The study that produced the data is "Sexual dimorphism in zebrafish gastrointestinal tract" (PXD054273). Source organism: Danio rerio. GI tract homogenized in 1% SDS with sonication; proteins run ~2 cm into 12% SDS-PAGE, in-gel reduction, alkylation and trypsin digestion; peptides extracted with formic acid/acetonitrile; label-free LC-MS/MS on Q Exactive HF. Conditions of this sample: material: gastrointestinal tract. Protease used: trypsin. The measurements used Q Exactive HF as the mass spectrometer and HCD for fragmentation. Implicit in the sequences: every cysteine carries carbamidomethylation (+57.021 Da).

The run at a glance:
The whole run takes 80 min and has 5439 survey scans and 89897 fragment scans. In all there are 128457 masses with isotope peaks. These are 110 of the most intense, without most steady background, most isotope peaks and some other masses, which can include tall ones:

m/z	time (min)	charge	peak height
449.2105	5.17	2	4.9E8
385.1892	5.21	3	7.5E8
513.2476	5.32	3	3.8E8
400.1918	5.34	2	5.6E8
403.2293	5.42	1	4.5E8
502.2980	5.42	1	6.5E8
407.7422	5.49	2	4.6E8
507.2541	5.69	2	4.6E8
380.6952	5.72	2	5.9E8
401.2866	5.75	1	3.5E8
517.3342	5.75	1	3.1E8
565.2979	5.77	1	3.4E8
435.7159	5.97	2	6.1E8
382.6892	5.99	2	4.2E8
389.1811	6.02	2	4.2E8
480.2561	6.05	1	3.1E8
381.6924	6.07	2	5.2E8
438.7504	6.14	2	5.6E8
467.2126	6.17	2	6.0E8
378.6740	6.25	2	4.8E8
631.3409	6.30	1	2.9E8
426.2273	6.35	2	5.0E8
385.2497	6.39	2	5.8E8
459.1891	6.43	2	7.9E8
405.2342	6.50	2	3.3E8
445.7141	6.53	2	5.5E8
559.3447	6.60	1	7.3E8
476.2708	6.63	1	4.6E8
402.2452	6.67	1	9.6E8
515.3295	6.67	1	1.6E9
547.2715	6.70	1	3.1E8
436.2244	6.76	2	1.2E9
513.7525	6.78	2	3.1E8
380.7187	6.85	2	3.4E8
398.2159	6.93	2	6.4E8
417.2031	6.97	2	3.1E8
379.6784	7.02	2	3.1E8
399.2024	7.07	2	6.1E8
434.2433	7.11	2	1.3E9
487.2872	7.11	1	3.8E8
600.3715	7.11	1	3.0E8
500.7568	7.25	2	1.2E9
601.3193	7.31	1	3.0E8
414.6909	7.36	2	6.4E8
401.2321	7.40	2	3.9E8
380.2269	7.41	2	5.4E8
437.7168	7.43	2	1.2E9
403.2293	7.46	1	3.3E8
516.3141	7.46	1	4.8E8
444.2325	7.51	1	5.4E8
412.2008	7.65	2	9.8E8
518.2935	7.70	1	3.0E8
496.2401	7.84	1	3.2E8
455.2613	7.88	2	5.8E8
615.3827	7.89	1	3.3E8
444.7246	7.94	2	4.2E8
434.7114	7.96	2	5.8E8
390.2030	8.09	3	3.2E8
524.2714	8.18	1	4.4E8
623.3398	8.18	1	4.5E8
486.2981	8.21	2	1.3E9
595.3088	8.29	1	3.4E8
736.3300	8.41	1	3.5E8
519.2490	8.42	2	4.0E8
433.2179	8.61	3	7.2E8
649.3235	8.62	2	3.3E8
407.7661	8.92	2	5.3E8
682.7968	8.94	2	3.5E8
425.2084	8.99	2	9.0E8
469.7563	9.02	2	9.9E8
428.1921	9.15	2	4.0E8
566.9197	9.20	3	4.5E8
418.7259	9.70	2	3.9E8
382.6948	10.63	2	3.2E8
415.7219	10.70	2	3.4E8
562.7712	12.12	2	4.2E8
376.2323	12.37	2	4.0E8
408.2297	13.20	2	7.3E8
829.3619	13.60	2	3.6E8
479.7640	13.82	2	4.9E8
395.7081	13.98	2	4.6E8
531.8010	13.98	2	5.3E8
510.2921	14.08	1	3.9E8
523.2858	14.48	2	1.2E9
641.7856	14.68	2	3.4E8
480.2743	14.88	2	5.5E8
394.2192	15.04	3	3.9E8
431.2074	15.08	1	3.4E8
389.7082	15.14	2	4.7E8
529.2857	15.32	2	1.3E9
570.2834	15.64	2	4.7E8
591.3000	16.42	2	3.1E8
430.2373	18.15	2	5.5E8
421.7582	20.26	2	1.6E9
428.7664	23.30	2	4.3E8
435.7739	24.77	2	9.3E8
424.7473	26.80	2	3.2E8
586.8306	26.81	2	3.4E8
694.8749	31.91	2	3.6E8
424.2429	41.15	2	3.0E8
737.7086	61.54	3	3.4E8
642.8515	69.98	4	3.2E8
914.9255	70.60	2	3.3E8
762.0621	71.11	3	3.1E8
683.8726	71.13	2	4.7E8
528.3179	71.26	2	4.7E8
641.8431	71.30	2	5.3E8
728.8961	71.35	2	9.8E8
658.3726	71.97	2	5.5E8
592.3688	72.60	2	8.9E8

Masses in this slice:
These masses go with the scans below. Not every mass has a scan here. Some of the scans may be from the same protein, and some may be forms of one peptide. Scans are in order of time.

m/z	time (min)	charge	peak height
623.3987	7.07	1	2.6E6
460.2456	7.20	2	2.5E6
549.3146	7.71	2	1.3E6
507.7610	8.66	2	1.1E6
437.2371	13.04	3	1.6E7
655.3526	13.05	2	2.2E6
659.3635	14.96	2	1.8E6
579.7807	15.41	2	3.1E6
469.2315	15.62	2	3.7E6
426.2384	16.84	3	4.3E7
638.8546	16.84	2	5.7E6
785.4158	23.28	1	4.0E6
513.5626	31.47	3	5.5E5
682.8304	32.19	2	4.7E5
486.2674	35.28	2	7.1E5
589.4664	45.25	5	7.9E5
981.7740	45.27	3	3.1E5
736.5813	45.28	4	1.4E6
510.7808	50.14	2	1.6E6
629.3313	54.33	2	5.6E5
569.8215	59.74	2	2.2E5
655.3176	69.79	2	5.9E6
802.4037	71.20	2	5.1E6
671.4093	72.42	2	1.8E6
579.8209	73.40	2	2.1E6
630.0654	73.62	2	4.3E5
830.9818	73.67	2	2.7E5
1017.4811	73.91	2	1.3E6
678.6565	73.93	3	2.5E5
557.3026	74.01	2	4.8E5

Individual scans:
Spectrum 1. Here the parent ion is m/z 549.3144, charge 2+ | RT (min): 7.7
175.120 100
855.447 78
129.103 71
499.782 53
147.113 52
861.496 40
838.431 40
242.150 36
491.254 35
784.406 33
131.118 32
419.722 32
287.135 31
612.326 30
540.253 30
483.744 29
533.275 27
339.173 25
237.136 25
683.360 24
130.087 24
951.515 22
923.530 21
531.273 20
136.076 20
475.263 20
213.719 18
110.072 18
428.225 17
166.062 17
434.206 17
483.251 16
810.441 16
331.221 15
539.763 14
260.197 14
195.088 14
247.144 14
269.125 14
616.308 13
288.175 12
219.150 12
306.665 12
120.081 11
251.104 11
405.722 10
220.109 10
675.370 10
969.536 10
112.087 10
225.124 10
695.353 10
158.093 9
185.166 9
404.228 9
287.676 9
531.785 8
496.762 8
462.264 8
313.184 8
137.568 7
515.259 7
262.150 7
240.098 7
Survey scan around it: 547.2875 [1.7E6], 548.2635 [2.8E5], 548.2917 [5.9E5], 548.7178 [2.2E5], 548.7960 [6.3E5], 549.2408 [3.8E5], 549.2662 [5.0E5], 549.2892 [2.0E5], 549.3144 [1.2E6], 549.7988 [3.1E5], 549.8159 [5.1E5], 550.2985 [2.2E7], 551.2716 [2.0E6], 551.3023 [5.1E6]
Peak identities: 147.113: y1 | 260.197: y2 | 861.496: y7 | 499.782: y8²⁺ | 237.136: b2 | 675.370: b6 | 838.431: b7 | 419.722: b7²⁺ | 951.515: b8 | 129.103: y1-H2O | 130.087: y1-NH3 | 810.441: a7 | 110.072: immonium H | 112.087: immonium R-NH3 | 136.076: immonium Y
Possible peptides:
1. VHNRPAYLK (confidence 0.98)

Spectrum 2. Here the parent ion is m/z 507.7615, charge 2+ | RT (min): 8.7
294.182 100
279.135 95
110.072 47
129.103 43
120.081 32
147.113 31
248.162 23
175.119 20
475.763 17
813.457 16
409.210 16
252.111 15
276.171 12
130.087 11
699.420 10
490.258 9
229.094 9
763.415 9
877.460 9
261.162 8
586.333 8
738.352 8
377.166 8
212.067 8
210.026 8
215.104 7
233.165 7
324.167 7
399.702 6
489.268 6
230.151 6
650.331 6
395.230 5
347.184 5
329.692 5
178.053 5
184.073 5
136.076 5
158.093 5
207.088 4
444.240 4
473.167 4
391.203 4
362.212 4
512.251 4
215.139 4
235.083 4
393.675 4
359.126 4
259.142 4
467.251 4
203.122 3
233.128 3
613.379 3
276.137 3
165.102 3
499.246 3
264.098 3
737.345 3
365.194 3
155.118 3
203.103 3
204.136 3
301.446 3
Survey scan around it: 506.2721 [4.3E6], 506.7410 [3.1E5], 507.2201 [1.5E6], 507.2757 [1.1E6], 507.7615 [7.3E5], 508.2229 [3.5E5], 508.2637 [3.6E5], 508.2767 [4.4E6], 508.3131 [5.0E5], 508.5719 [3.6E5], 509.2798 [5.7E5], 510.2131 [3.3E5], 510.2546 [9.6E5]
Peak identities: 175.119: y1 | 650.331: y6 | 763.415: y7 | 877.460: y8 | 252.111: b2 | 365.194: b3 | 158.093: y1-NH3 | 259.142: y2-NH3 | 586.333: y6-CH4SO | 699.420: y7-CH4SO | 813.457: y8-CH4SO | 235.083: b2-NH3 | 347.184: b3-H2O | 475.763: precursor-CH4SO²⁺ | 499.246: precursor-NH3²⁺ | 110.072: immonium H
Possible peptides:
1. HNIGM[Oxidation]GITR (confidence 0.99)

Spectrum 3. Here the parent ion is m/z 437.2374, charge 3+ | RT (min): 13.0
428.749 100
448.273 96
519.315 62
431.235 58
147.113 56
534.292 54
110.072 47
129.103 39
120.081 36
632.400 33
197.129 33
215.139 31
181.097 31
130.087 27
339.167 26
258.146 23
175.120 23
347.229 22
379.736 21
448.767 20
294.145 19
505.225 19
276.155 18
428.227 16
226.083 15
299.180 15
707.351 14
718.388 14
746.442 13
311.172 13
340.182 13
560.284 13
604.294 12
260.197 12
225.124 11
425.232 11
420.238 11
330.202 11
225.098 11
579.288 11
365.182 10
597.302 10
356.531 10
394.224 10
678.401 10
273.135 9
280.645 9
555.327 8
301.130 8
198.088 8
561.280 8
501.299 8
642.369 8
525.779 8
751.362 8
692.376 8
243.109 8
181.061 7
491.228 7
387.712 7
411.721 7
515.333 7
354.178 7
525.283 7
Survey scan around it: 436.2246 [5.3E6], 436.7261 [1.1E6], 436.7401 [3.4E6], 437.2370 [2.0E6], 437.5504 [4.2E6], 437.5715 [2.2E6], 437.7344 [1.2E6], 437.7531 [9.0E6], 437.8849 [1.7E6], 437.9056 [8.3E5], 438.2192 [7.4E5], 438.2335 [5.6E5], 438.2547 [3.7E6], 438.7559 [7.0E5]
Peak identities: 175.120: y1 | 330.202: y5²⁺ | 379.736: y6²⁺ | 534.292: y9²⁺ | 356.531: y9³⁺ | 394.224: y10³⁺ | 642.369: y5-NH3 | 525.283: y9-H2O²⁺ | 525.779: y9-NH3²⁺ | 225.124: b2-H2O | 215.139: a2 | 431.235: precursor-H2O³⁺ | 110.072: immonium H
Possible peptides:
1. ELGDHVTNLRR (confidence 0.99)

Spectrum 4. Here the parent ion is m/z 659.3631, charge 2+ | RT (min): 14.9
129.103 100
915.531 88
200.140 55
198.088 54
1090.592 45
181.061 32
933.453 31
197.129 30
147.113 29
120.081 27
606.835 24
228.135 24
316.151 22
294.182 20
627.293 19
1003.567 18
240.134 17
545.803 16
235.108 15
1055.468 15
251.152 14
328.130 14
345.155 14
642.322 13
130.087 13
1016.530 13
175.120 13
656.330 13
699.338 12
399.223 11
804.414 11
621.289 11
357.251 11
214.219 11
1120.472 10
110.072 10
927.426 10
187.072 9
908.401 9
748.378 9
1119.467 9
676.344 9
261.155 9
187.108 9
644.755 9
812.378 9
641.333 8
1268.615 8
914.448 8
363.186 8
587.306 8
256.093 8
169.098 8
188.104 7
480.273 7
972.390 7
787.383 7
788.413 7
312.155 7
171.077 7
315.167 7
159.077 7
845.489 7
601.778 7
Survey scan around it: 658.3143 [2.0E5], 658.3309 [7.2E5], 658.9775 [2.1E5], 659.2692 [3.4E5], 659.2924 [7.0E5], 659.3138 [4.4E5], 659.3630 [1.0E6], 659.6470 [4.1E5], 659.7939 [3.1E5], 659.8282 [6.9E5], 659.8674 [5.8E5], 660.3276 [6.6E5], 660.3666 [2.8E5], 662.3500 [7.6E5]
Peak identities: 147.113: y1 | 357.251: y3 | 845.489: y7 | 1003.567: y9 | 1090.592: y10 | 545.803: y10²⁺ | 228.135: b2 | 315.167: b3 | 129.103: y1-H2O | 130.087: y1-NH3 | 200.140: a2
Possible peptides:
1. NLSGTCISKPIK (confidence 0.80)

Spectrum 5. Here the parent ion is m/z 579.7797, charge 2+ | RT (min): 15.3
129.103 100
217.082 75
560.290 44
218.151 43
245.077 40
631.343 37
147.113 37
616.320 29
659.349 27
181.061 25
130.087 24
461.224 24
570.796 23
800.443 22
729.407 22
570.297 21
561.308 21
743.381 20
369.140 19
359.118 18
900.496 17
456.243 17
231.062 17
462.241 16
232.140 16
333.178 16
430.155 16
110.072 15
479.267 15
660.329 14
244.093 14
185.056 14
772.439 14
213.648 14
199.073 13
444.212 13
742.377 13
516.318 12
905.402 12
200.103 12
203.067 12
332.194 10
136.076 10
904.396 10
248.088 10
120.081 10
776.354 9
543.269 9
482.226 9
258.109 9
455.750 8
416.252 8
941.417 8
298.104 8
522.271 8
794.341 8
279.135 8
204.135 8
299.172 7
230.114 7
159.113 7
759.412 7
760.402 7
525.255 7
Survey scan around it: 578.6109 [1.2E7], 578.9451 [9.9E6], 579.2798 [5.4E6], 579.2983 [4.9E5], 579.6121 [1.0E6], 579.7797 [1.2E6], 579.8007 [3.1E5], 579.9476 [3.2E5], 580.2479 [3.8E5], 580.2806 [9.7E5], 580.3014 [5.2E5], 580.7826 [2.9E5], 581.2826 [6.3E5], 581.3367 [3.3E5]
Peak identities: 147.113: y1 | 218.151: y2 | 479.267: y4 | 616.320: y5 | 729.407: y6 | 800.443: y7 | 522.271: y9²⁺ | 231.062: b2 | 359.118: b3 | 430.155: b4 | 794.341: b7 | 941.417: b8 | 129.103: y1-H2O | 130.087: y1-NH3 | 462.241: y4-NH3 | 456.243: y8-NH3²⁺ | 203.067: a2 | 110.072: immonium H | 120.081: immonium F
Possible peptides:
1. DDQALHNFAK (confidence 0.99)

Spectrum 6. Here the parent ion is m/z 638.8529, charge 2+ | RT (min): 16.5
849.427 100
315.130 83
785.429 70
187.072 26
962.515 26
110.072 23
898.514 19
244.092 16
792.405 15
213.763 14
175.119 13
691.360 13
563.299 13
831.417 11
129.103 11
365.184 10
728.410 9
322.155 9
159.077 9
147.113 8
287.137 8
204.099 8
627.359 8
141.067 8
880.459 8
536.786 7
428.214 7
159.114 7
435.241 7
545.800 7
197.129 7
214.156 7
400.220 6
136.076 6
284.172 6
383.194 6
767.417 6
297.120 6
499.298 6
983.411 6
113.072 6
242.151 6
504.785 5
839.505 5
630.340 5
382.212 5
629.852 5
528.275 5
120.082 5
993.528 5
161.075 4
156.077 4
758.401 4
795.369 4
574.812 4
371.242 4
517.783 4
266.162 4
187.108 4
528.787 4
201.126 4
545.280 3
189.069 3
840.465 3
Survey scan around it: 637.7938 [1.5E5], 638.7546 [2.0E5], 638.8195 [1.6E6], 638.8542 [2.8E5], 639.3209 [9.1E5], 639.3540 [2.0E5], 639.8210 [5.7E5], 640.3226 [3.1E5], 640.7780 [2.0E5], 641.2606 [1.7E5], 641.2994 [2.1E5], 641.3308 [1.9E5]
Peak identities: 147.113: y1 | 284.172: y2 | 839.505: y7 | 545.800: y9²⁺ | 187.108: b2 | 880.459: b8 | 993.528: b9 | 129.103: y1-H2O | 266.162: y2-H2O | 159.114: a2 | 629.852: precursor-H2O²⁺ | 630.340: precursor-NH3²⁺ | 110.072: immonium H
Possible peptides:
1. SVNHSLLELHK (confidence 0.90)

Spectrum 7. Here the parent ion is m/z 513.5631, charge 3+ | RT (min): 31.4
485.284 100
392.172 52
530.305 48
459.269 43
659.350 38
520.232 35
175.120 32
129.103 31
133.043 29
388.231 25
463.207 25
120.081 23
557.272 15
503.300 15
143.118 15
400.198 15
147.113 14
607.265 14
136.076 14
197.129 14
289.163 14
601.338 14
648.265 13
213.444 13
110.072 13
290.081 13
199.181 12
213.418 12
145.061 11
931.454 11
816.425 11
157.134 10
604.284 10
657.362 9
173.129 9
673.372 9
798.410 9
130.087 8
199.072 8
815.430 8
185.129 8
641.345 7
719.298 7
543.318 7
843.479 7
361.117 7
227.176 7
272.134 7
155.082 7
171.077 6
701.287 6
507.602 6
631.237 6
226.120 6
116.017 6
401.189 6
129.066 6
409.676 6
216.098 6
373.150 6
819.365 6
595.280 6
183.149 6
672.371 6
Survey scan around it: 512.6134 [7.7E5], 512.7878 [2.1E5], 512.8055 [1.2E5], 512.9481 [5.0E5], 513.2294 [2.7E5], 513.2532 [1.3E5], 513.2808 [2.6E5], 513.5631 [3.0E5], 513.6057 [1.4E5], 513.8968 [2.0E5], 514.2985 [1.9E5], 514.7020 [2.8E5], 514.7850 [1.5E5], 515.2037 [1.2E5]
Peak identities: 175.120: y1 | 289.163: y2 | 388.231: y3 | 459.269: y4 | 530.305: y5 | 659.350: y6 | 648.265: b5 | 719.298: b6 | 272.134: y2-NH3 | 641.345: y6-H2O | 401.189: y7-H2O²⁺ | 373.150: b3-NH3 | 631.237: b5-NH3 | 701.287: b6-H2O | 361.117: internal EAC | 120.081: immonium F | 133.043: immonium C(cam)
Possible peptides:
1. QNFEEACEAAVNR with an M+1 precursor (confidence 0.99)

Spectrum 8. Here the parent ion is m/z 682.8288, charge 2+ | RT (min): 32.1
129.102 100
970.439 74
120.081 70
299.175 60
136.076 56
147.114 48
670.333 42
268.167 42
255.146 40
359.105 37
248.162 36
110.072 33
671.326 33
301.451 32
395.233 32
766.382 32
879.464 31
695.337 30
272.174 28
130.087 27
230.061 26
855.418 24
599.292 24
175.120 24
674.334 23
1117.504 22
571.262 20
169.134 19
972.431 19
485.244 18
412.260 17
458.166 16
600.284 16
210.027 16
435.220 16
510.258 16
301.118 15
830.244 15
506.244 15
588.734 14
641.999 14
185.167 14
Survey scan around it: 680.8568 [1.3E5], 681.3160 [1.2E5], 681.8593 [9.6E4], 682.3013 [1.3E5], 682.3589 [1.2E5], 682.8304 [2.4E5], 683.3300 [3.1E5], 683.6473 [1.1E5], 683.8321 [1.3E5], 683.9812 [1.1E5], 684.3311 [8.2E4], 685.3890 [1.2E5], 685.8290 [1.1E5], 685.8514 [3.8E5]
Peak identities: 147.114: y1 | 248.162: y2 | 395.233: y3 | 510.258: y4 | 695.337: y6 | 766.382: y7 | 879.464: y8 | 599.292: b5 | 670.333: b6 | 855.418: b8 | 970.439: b9 | 1117.504: b10 | 129.102: y1-H2O | 130.087: y1-NH3 | 674.334: precursor-NH3²⁺ | 301.118: internal GQD | 120.081: immonium F
Possible peptides:
1. M[Oxidation]QE[Dehydrated]VLAGQDFTK (confidence 0.85)

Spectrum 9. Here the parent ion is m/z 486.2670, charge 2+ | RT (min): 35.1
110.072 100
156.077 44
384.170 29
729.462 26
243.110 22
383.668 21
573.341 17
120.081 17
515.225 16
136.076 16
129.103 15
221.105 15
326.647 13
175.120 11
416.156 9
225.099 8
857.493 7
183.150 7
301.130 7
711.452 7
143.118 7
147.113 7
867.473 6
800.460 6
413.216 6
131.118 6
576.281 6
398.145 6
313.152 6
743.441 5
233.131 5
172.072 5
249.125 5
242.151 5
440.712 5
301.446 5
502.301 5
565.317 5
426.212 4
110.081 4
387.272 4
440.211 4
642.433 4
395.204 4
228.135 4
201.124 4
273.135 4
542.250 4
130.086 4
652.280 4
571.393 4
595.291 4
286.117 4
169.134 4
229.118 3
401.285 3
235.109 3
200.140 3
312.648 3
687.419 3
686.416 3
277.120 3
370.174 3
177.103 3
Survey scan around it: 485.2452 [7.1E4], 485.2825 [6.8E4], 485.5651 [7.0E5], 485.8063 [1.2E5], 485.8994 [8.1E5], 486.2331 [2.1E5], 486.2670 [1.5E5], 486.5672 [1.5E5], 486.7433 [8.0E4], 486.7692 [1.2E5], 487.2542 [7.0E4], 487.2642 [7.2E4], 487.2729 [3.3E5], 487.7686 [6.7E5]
Peak identities: 175.120: y1 | 387.272: y3 | 502.301: y4 | 573.341: y5 | 686.416: y6 | 743.441: y7 | 800.460: y8 | 857.493: y9 | 172.072: b2 | 286.117: b4
Possible peptides:
1. NGGGIADVLR (confidence 0.90)

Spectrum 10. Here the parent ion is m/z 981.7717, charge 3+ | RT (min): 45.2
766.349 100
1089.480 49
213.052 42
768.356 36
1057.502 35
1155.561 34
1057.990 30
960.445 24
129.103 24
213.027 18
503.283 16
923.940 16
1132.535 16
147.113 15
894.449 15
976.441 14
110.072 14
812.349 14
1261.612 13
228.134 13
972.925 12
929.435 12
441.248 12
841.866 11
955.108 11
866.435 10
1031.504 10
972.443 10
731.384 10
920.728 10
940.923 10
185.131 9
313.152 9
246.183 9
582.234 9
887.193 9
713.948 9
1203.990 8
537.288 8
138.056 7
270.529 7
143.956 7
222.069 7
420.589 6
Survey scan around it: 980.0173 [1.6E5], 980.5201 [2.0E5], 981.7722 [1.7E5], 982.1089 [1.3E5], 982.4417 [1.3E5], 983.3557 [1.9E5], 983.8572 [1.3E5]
Peak identities: 147.113: y1 | 246.183: y2 | 503.283: y4 | 731.384: y6 | 894.449: y7 | 1031.504: y8 | 1261.612: y10 | 972.443: y15²⁺ | 1089.480: y17²⁺ | 185.131: b2 | 537.288: b5 | 766.349: b7 | 841.866: b14²⁺ | 129.103: y1-H2O | 960.445: precursor-CH4SO³⁺ | 110.072: immonium H
Possible peptides:
1. LASQHNDPHM[Oxidation]CDFIETHYLDEQVK (confidence 0.90)

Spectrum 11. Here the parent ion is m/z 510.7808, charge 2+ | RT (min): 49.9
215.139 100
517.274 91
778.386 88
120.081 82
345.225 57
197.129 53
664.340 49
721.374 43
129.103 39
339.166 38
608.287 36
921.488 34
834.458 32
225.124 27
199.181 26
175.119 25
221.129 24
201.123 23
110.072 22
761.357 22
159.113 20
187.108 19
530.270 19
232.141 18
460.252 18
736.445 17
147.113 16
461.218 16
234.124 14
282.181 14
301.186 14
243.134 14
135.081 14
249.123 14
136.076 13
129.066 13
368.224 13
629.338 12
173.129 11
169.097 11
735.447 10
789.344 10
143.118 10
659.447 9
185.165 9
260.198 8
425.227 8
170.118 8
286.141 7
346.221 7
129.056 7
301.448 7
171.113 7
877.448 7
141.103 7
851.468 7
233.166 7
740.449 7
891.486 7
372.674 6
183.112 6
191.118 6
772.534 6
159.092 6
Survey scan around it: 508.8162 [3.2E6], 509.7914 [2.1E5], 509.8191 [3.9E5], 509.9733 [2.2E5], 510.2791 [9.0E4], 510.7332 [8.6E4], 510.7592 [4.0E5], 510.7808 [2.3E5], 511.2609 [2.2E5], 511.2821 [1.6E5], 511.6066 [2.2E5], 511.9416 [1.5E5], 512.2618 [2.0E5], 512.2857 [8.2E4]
Peak identities: 147.113: y1 | 301.186: y3 | 461.218: y4 | 608.287: y5 | 721.374: y6 | 834.458: y7 | 921.488: y8 | 187.108: b2 | 129.103: y1-H2O | 169.097: b2-H2O | 282.181: b3-H2O | 159.113: a2 | 120.081: immonium F
Possible peptides:
1. VSLLFCGPK (confidence 0.99)

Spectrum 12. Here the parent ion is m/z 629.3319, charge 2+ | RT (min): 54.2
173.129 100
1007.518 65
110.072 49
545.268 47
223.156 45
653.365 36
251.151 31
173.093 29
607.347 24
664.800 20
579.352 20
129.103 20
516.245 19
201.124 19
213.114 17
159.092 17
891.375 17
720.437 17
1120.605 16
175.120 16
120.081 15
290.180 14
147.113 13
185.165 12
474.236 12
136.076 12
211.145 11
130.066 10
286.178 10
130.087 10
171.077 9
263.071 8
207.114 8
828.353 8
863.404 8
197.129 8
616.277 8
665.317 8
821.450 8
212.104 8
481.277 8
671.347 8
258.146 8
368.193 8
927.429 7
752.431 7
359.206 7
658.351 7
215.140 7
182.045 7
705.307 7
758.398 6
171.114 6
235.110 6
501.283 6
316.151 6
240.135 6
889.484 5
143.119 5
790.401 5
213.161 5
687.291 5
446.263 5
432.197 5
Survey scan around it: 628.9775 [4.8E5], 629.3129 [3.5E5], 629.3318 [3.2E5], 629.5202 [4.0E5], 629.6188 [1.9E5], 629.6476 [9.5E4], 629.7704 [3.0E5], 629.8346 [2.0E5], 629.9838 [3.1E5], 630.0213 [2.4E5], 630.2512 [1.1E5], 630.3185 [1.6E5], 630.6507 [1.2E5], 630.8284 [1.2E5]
Peak identities: 175.120: y1 | 821.450: y7 | 1007.518: y9 | 1120.605: y10 | 251.151: b2 | 223.156: a2 | 240.135: internal GIS-H2O | 258.146: internal GIS | 110.072: immonium H | 120.081: immonium F
Possible peptides:
1. HIGEGISEFLR (confidence 0.70)

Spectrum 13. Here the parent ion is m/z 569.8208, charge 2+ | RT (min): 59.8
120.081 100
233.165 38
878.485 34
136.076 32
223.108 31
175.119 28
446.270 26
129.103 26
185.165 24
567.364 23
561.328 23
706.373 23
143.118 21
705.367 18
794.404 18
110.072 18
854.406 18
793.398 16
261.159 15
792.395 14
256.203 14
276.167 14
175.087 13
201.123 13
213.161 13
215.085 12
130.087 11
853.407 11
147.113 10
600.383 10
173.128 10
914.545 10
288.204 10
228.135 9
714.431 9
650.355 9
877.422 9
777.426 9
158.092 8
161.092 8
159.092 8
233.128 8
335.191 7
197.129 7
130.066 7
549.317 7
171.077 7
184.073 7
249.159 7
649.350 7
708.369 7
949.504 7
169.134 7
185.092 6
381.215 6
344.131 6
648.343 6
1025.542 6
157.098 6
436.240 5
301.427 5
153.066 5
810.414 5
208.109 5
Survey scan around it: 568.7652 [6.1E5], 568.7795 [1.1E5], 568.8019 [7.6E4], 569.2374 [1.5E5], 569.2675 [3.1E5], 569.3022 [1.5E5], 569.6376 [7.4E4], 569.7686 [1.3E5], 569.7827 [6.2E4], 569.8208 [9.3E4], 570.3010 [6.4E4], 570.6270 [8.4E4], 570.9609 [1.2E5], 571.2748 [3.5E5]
Peak identities: 147.113: y1 | 335.191: y3 | 436.240: y4 | 549.317: y5 | 777.426: y7 | 878.485: y8 | 1025.542: y9 | 261.159: b2 | 129.103: y1-H2O | 130.087: y1-NH3 | 233.165: a2 | 120.081: immonium F
Possible peptides:
1. LFTDLITSTK (confidence 0.99)

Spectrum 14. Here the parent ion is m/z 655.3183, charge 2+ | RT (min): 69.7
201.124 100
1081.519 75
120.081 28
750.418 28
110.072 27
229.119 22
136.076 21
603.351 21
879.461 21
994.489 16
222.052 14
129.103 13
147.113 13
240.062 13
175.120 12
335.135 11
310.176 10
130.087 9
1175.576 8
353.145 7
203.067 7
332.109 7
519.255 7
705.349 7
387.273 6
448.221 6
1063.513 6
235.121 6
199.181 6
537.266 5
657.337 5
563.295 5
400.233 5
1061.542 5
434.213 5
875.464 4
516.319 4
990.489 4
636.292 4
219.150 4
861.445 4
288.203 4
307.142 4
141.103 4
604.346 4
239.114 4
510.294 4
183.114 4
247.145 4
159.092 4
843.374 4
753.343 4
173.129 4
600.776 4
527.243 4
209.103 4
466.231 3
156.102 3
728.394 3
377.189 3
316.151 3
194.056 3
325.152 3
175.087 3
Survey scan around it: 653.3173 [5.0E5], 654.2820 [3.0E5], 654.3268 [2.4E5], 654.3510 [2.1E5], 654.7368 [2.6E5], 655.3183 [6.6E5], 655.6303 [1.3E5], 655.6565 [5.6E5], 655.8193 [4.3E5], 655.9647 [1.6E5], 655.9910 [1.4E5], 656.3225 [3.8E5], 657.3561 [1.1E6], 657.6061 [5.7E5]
Peak identities: 175.120: y1 | 288.203: y2 | 387.273: y3 | 516.319: y4 | 603.351: y5 | 750.418: y6 | 879.461: y7 | 994.489: y8 | 1081.519: y9 | 229.119: b2 | 316.151: b3 | 861.445: y7-H2O | 1063.513: y9-H2O | 201.124: a2 | 203.067: internal SD | 332.109: internal SDE | 120.081: immonium F
Possible peptides:
1. DISDEFSEVIR (confidence 0.99)

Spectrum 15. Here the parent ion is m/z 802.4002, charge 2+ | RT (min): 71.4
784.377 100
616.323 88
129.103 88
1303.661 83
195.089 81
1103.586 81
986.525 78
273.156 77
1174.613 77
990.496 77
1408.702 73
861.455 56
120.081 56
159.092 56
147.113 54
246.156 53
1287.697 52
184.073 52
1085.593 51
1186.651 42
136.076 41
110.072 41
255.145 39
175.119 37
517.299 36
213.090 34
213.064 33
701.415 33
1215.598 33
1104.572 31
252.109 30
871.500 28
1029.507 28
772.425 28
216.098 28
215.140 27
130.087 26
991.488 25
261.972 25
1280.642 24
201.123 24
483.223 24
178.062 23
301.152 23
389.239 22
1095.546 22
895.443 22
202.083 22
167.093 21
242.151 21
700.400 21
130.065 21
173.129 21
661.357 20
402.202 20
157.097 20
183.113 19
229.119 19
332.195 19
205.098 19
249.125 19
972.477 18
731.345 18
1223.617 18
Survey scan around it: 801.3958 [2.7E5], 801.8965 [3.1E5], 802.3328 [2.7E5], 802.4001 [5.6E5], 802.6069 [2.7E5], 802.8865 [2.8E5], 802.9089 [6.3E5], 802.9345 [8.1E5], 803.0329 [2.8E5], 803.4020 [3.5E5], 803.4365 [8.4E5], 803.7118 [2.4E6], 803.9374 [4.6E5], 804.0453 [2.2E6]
Peak identities: 147.113: y1 | 389.239: y3 | 517.299: y4 | 701.415: y6 | 861.455: y7 | 990.496: y8 | 1103.586: y9 | 1174.613: y10 | 1303.661: y11 | 202.083: b3 | 301.152: b4 | 129.103: y1-H2O | 130.087: y1-NH3 | 972.477: y8-H2O | 184.073: b3-H2O | 483.223: b6-H2O | 273.156: a4
Possible peptides:
1. GSGVEALECALQLEK (confidence 0.99)

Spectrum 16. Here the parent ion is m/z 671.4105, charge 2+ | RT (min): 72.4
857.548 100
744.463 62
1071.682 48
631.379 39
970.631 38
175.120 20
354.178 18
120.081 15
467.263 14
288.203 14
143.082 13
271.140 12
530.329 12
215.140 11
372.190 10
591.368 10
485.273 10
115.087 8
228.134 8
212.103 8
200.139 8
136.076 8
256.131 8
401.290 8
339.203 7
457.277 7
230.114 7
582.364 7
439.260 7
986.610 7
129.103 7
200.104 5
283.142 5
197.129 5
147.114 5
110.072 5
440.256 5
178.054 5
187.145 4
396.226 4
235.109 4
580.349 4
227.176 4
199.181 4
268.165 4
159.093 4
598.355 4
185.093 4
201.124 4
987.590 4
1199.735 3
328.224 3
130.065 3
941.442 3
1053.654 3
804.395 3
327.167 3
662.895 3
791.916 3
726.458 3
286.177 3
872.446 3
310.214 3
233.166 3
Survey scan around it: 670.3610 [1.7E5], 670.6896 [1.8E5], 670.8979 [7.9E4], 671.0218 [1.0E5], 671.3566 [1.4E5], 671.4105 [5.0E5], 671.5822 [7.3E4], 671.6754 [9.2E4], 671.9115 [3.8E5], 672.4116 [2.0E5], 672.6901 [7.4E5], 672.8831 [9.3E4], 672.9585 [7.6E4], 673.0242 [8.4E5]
Peak identities: 175.120: y1 | 288.203: y2 | 401.290: y3 | 530.329: y4 | 631.379: y5 | 744.463: y6 | 857.548: y7 | 970.631: y8 | 1071.682: y9 | 1199.735: y10 | 143.082: b2 | 271.140: b3 | 372.190: b4 | 485.273: b5 | 598.355: b6 | 726.458: y6-H2O | 591.368: y10-H2O²⁺ | 354.178: b4-H2O | 467.263: b5-H2O | 580.349: b6-H2O | 115.087: a2 | 457.277: a5 | 662.895: precursor-NH3²⁺ | 187.145: internal TL-CO | 197.129: internal TL-H2O | 199.181: internal LL-CO | 200.104: internal AQ | 212.103: internal QT-H2O | 215.140: internal TL | 227.176: internal LL | 230.114: internal QT | 310.214: internal TLL-H2O | 328.224: internal TLL
Possible peptides:
1. AAQTLLLTELIR (confidence 0.99)

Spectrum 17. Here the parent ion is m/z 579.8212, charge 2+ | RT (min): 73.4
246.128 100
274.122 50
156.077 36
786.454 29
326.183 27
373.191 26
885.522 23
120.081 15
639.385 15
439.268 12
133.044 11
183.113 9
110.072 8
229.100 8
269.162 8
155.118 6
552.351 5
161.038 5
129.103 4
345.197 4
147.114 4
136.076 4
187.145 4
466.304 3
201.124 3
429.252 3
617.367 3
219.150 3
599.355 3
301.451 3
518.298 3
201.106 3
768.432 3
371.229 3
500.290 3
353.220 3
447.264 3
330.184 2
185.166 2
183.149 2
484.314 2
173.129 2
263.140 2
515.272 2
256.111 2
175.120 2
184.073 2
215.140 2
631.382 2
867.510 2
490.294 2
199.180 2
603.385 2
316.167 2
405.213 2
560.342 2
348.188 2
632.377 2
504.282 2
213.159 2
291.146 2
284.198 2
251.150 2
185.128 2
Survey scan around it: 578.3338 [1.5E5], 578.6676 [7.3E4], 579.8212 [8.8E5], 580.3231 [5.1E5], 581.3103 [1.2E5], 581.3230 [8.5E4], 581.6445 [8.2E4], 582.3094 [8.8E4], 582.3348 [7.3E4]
Peak identities: 156.077: y1 | 269.162: y2 | 326.183: y3 | 439.268: y4 | 552.351: y5 | 639.385: y6 | 786.454: y7 | 885.522: y8 | 274.122: b2 | 373.191: b3 | 251.150: y2-H2O | 867.510: y8-H2O | 256.111: b2-H2O | 133.044: a1 | 246.128: a2 | 345.197: a3 | 173.129: internal SL-CO | 183.113: internal SL-H2O | 185.166: internal LV-CO | 201.124: internal SL | 213.159: internal LV | 284.198: internal LIG | 371.229: internal SLIG | 447.264: internal LVFS | 110.072: immonium H | 120.081: immonium F
Possible peptides:
1. CLVFSLIGLH (confidence 0.99)

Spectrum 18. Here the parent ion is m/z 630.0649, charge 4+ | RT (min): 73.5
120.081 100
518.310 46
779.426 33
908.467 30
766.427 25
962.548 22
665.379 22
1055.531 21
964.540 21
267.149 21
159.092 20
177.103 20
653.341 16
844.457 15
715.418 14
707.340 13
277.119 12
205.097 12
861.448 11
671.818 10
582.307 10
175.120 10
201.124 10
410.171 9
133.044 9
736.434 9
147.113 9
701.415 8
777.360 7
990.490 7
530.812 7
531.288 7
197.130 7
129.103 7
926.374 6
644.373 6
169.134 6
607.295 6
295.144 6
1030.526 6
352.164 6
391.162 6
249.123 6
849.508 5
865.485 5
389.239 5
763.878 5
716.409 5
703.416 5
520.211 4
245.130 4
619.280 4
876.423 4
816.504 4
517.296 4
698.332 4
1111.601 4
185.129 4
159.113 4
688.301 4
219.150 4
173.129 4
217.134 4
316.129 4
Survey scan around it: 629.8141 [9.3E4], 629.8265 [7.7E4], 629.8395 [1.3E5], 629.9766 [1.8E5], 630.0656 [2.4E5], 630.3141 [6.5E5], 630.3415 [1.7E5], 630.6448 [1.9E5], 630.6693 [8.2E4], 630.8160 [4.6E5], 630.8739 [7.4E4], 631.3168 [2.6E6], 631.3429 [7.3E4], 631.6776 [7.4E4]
Peak identities: 147.113: y1 | 389.239: y3 | 517.296: y4 | 701.415: y6 | 861.448: y7 | 990.490: y8 | 607.295: b11²⁺ | 671.818: b12²⁺ | 707.340: b13²⁺ | 763.878: b14²⁺ | 129.103: y1-H2O | 698.332: b13-H2O²⁺ | 133.044: immonium C(cam) | 159.092: immonium W
Possible peptides:
1. KPEKDEWGSGVEALECALQLEK with an M+1 precursor (confidence 0.90)

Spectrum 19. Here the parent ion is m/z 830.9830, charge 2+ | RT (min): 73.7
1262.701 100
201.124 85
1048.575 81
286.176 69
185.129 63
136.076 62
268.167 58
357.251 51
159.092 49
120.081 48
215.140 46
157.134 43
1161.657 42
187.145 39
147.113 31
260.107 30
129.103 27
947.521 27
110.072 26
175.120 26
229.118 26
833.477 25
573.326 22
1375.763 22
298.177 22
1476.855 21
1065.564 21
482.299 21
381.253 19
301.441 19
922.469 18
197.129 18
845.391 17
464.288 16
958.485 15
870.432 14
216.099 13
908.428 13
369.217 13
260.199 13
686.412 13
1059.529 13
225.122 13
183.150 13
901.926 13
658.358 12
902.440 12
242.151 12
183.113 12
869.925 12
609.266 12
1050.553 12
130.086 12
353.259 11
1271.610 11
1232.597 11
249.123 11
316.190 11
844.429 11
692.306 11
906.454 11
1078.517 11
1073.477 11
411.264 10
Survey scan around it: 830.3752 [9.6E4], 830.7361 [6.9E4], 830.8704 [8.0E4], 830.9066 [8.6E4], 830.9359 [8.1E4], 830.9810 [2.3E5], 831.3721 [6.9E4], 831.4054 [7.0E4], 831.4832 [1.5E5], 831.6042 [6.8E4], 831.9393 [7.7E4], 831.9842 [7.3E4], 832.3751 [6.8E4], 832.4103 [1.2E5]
Peak identities: 147.113: y1 | 260.199: y2 | 357.251: y3 | 573.326: y5 | 686.412: y6 | 833.477: y7 | 947.521: y8 | 1048.575: y9 | 1161.657: y10 | 1262.701: y11 | 1476.855: y13 | 185.129: b2 | 286.176: b3 | 129.103: y1-H2O | 130.086: y1-NH3 | 268.167: b3-H2O | 381.253: b4-H2O | 482.299: b5-H2O | 157.134: a2 | 187.145: internal IT-CO | 197.129: internal IT-H2O | 215.140: internal IT | 216.099: internal TN | 298.177: internal TIT-H2O | 316.190: internal TIT | 120.081: immonium F
Possible peptides:
1. AITITITNFITDPLK (confidence 0.99)

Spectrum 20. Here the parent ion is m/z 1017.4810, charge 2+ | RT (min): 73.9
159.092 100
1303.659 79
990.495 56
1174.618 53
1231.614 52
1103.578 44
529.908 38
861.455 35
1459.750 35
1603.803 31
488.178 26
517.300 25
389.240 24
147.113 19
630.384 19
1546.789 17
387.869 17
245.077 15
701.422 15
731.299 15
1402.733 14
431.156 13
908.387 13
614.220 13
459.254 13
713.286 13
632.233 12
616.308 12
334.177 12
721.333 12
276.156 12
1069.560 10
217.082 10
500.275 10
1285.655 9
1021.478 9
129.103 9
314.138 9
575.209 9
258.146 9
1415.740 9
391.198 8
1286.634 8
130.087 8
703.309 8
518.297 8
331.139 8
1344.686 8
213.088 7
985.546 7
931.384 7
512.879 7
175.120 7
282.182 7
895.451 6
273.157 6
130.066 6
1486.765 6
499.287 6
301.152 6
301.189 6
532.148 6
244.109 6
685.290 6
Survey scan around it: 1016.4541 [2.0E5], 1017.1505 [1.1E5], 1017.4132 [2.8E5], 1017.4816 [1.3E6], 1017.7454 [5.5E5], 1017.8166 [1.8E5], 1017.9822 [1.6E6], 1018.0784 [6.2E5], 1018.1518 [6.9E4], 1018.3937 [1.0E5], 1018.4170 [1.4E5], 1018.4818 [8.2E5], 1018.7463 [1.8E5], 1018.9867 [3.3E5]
Relative to scan 15, the neutral mass is about 430.16 Da heavier. Shared peaks include that scan's y3, y4, y6, y7, y8, y9, y10 and y11. Moved by the same mass: that scan's b3 to 632.233 (b6 here), b4 to 731.299 (b7 here).
Peak identities: 147.113: y1 | 276.156: y2 | 389.240: y3 | 517.300: y4 | 630.384: y5 | 701.422: y6 | 861.455: y7 | 990.495: y8 | 1103.578: y9 | 1174.618: y10 | 1303.659: y11 | 1402.733: y12 | 1459.750: y13 | 1546.789: y14 | 1603.803: y15 | 895.451: y16²⁺ | 245.077: b2 | 431.156: b3 | 488.178: b4 | 575.209: b5 | 632.233: b6 | 731.299: b7 | 931.384: b9 | 129.103: y1-H2O | 130.087: y1-NH3 | 258.146: y2-H2O | 499.287: y4-H2O | 500.275: y4-NH3 | 1285.655: y11-H2O | 1286.634: y11-NH3 | 614.220: b6-H2O | 713.286: b7-H2O | 217.082: a2 | 703.309: a7 | 244.109: internal WG | 301.152: internal GSGV | 331.139: internal WGS | 159.092: immonium W
Possible peptides:
1. DEWGSGVEALECALQLEK (confidence 0.99)

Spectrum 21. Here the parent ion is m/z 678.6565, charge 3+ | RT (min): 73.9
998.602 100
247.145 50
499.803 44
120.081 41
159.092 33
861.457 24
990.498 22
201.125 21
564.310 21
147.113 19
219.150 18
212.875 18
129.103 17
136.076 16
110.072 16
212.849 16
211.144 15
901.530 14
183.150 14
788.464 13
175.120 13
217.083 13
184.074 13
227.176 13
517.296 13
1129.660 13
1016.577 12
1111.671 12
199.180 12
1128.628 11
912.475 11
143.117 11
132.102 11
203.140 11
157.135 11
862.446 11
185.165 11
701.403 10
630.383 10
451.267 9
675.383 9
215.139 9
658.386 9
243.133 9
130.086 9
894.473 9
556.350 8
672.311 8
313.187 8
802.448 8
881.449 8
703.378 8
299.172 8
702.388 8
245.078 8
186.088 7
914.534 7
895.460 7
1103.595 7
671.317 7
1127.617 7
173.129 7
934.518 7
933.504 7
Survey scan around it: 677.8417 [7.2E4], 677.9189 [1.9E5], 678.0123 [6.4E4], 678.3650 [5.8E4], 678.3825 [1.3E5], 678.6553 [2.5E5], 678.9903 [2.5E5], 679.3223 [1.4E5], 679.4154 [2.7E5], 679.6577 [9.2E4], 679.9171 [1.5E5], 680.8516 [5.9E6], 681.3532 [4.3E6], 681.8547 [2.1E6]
Same neutral mass as scan 20, at another charge and at about the same time. Shared peaks include that scan's b2, y1, y4, y5, y7, y8, y9 and y16²⁺.
Peak identities: 147.113: y1 | 517.296: y4 | 630.383: y5 | 861.457: y7 | 990.498: y8 | 1103.595: y9 | 895.460: y16²⁺ | 245.078: b2 | 129.103: y1-H2O | 130.086: y1-NH3 | 217.083: a2 | 159.092: immonium W
Possible peptides:
1. DEWGSGVEALECALQLEK (confidence 0.90)

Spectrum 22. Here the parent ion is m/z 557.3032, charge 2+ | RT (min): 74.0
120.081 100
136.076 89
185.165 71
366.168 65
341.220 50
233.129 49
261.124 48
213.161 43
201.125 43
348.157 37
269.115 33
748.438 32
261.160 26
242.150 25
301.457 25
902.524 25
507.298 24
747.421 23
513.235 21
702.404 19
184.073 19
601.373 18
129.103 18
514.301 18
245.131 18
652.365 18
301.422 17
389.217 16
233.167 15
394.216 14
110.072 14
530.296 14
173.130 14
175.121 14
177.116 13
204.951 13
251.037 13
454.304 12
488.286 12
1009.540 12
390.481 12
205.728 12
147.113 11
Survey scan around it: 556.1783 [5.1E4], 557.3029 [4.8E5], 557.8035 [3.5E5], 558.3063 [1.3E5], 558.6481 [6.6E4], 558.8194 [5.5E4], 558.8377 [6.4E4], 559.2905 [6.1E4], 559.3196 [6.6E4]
Peak identities: 269.115: y2 | 366.168: y3 | 513.235: y4 | 213.161: b2 | 341.220: b3 | 454.304: b4 | 601.373: b5 | 748.438: b6 | 348.157: y3-H2O | 185.165: a2 | 233.129: internal PY-CO | 233.167: internal IF-CO | 242.150: internal LQ | 245.131: internal FP | 261.124: internal PY | 261.160: internal IF | 389.217: internal QIF | 120.081: immonium F | 136.076: immonium Y
Possible peptides:
1. VLQIFFPYS (confidence 0.99)

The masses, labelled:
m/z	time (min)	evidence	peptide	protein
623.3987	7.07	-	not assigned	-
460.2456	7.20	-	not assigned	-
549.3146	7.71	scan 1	VHNRPAYLK	si:ch73-91k6.2
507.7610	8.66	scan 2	HNIGM[Oxidation]GITR	si:ch73-91k6.2
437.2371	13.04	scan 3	ELGDHVTNLRR	fth1a
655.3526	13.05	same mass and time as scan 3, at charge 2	ELGDHVTNLRR	fth1a
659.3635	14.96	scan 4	NLSGTCISKPIK (uncertain)	si:ch73-91k6.2, if the peptide is right
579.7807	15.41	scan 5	DDQALHNFAK	fth1a
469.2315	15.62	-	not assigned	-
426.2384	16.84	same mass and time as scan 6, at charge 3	SVNHSLLELHK	fth1a
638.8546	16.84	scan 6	SVNHSLLELHK	fth1a
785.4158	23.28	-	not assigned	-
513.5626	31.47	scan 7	QNFEEACEAAVNR with an M+1 precursor	fth1a
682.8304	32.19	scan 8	M[Oxidation]QE[Dehydrated]VLAGQDFTK	ehd1b
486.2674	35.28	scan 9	NGGGIADVLR	itpr2
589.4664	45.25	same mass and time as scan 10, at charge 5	LASQHNDPHM[Oxidation]CDFIETHYLDEQVK	fth1a
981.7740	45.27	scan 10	LASQHNDPHM[Oxidation]CDFIETHYLDEQVK	fth1a
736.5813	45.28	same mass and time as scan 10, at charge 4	LASQHNDPHM[Oxidation]CDFIETHYLDEQVK	fth1a
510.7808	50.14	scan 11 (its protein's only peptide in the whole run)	VSLLFCGPK	rnaseka (rests on one peptide)
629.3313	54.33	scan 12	HIGEGISEFLR (uncertain)	clcc1, if the peptide is right
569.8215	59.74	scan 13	LFTDLITSTK	a variant or close relative of itpr2
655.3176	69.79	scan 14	DISDEFSEVIR	ehd1b
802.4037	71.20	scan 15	GSGVEALECALQLEK	fth1a
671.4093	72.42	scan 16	AAQTLLLTELIR	ndufs8a
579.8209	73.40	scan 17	CLVFSLIGLH	magoh
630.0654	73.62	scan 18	KPEKDEWGSGVEALECALQLEK with an M+1 precursor	fth1a
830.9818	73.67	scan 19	AITITITNFITDPLK	clcc1
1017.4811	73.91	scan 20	DEWGSGVEALECALQLEK	fth1a
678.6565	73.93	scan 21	DEWGSGVEALECALQLEK	fth1a
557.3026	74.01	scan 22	VLQIFFPYS	si:ch73-91k6.2

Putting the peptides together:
- Scans 1, 2 and 22: 3 peptides of Alpha-1,6-mannosyl-glycoprotein 2-beta-N-acetylglucosaminyltransferase (si:ch73-91k6.2, E7FDN9). These scans cover residues 91-99, 139-147 and 284-292 of its 413 residues. Scan 4 may belong here too.
- Scans 3, 5, 6, 7, 10, 15, 18, 20 and 21: 8 peptides of Ferritin (fth1a, Q9DDT0). These scans cover residues 7-19, 41-50, 84-140 and 144-154 of its 177 residues.
- Scans 8 and 14: 2 peptides of EH domain-containing protein 1 (ehd1b, Q66HW2). These scans cover residues 194-204 and 358-369 of its 532 residues.
- Scans 9 and 13: 2 peptides of Inositol 1,4,5-trisphosphate receptor (itpr2, A0A8M9PQQ3) or of its close relatives.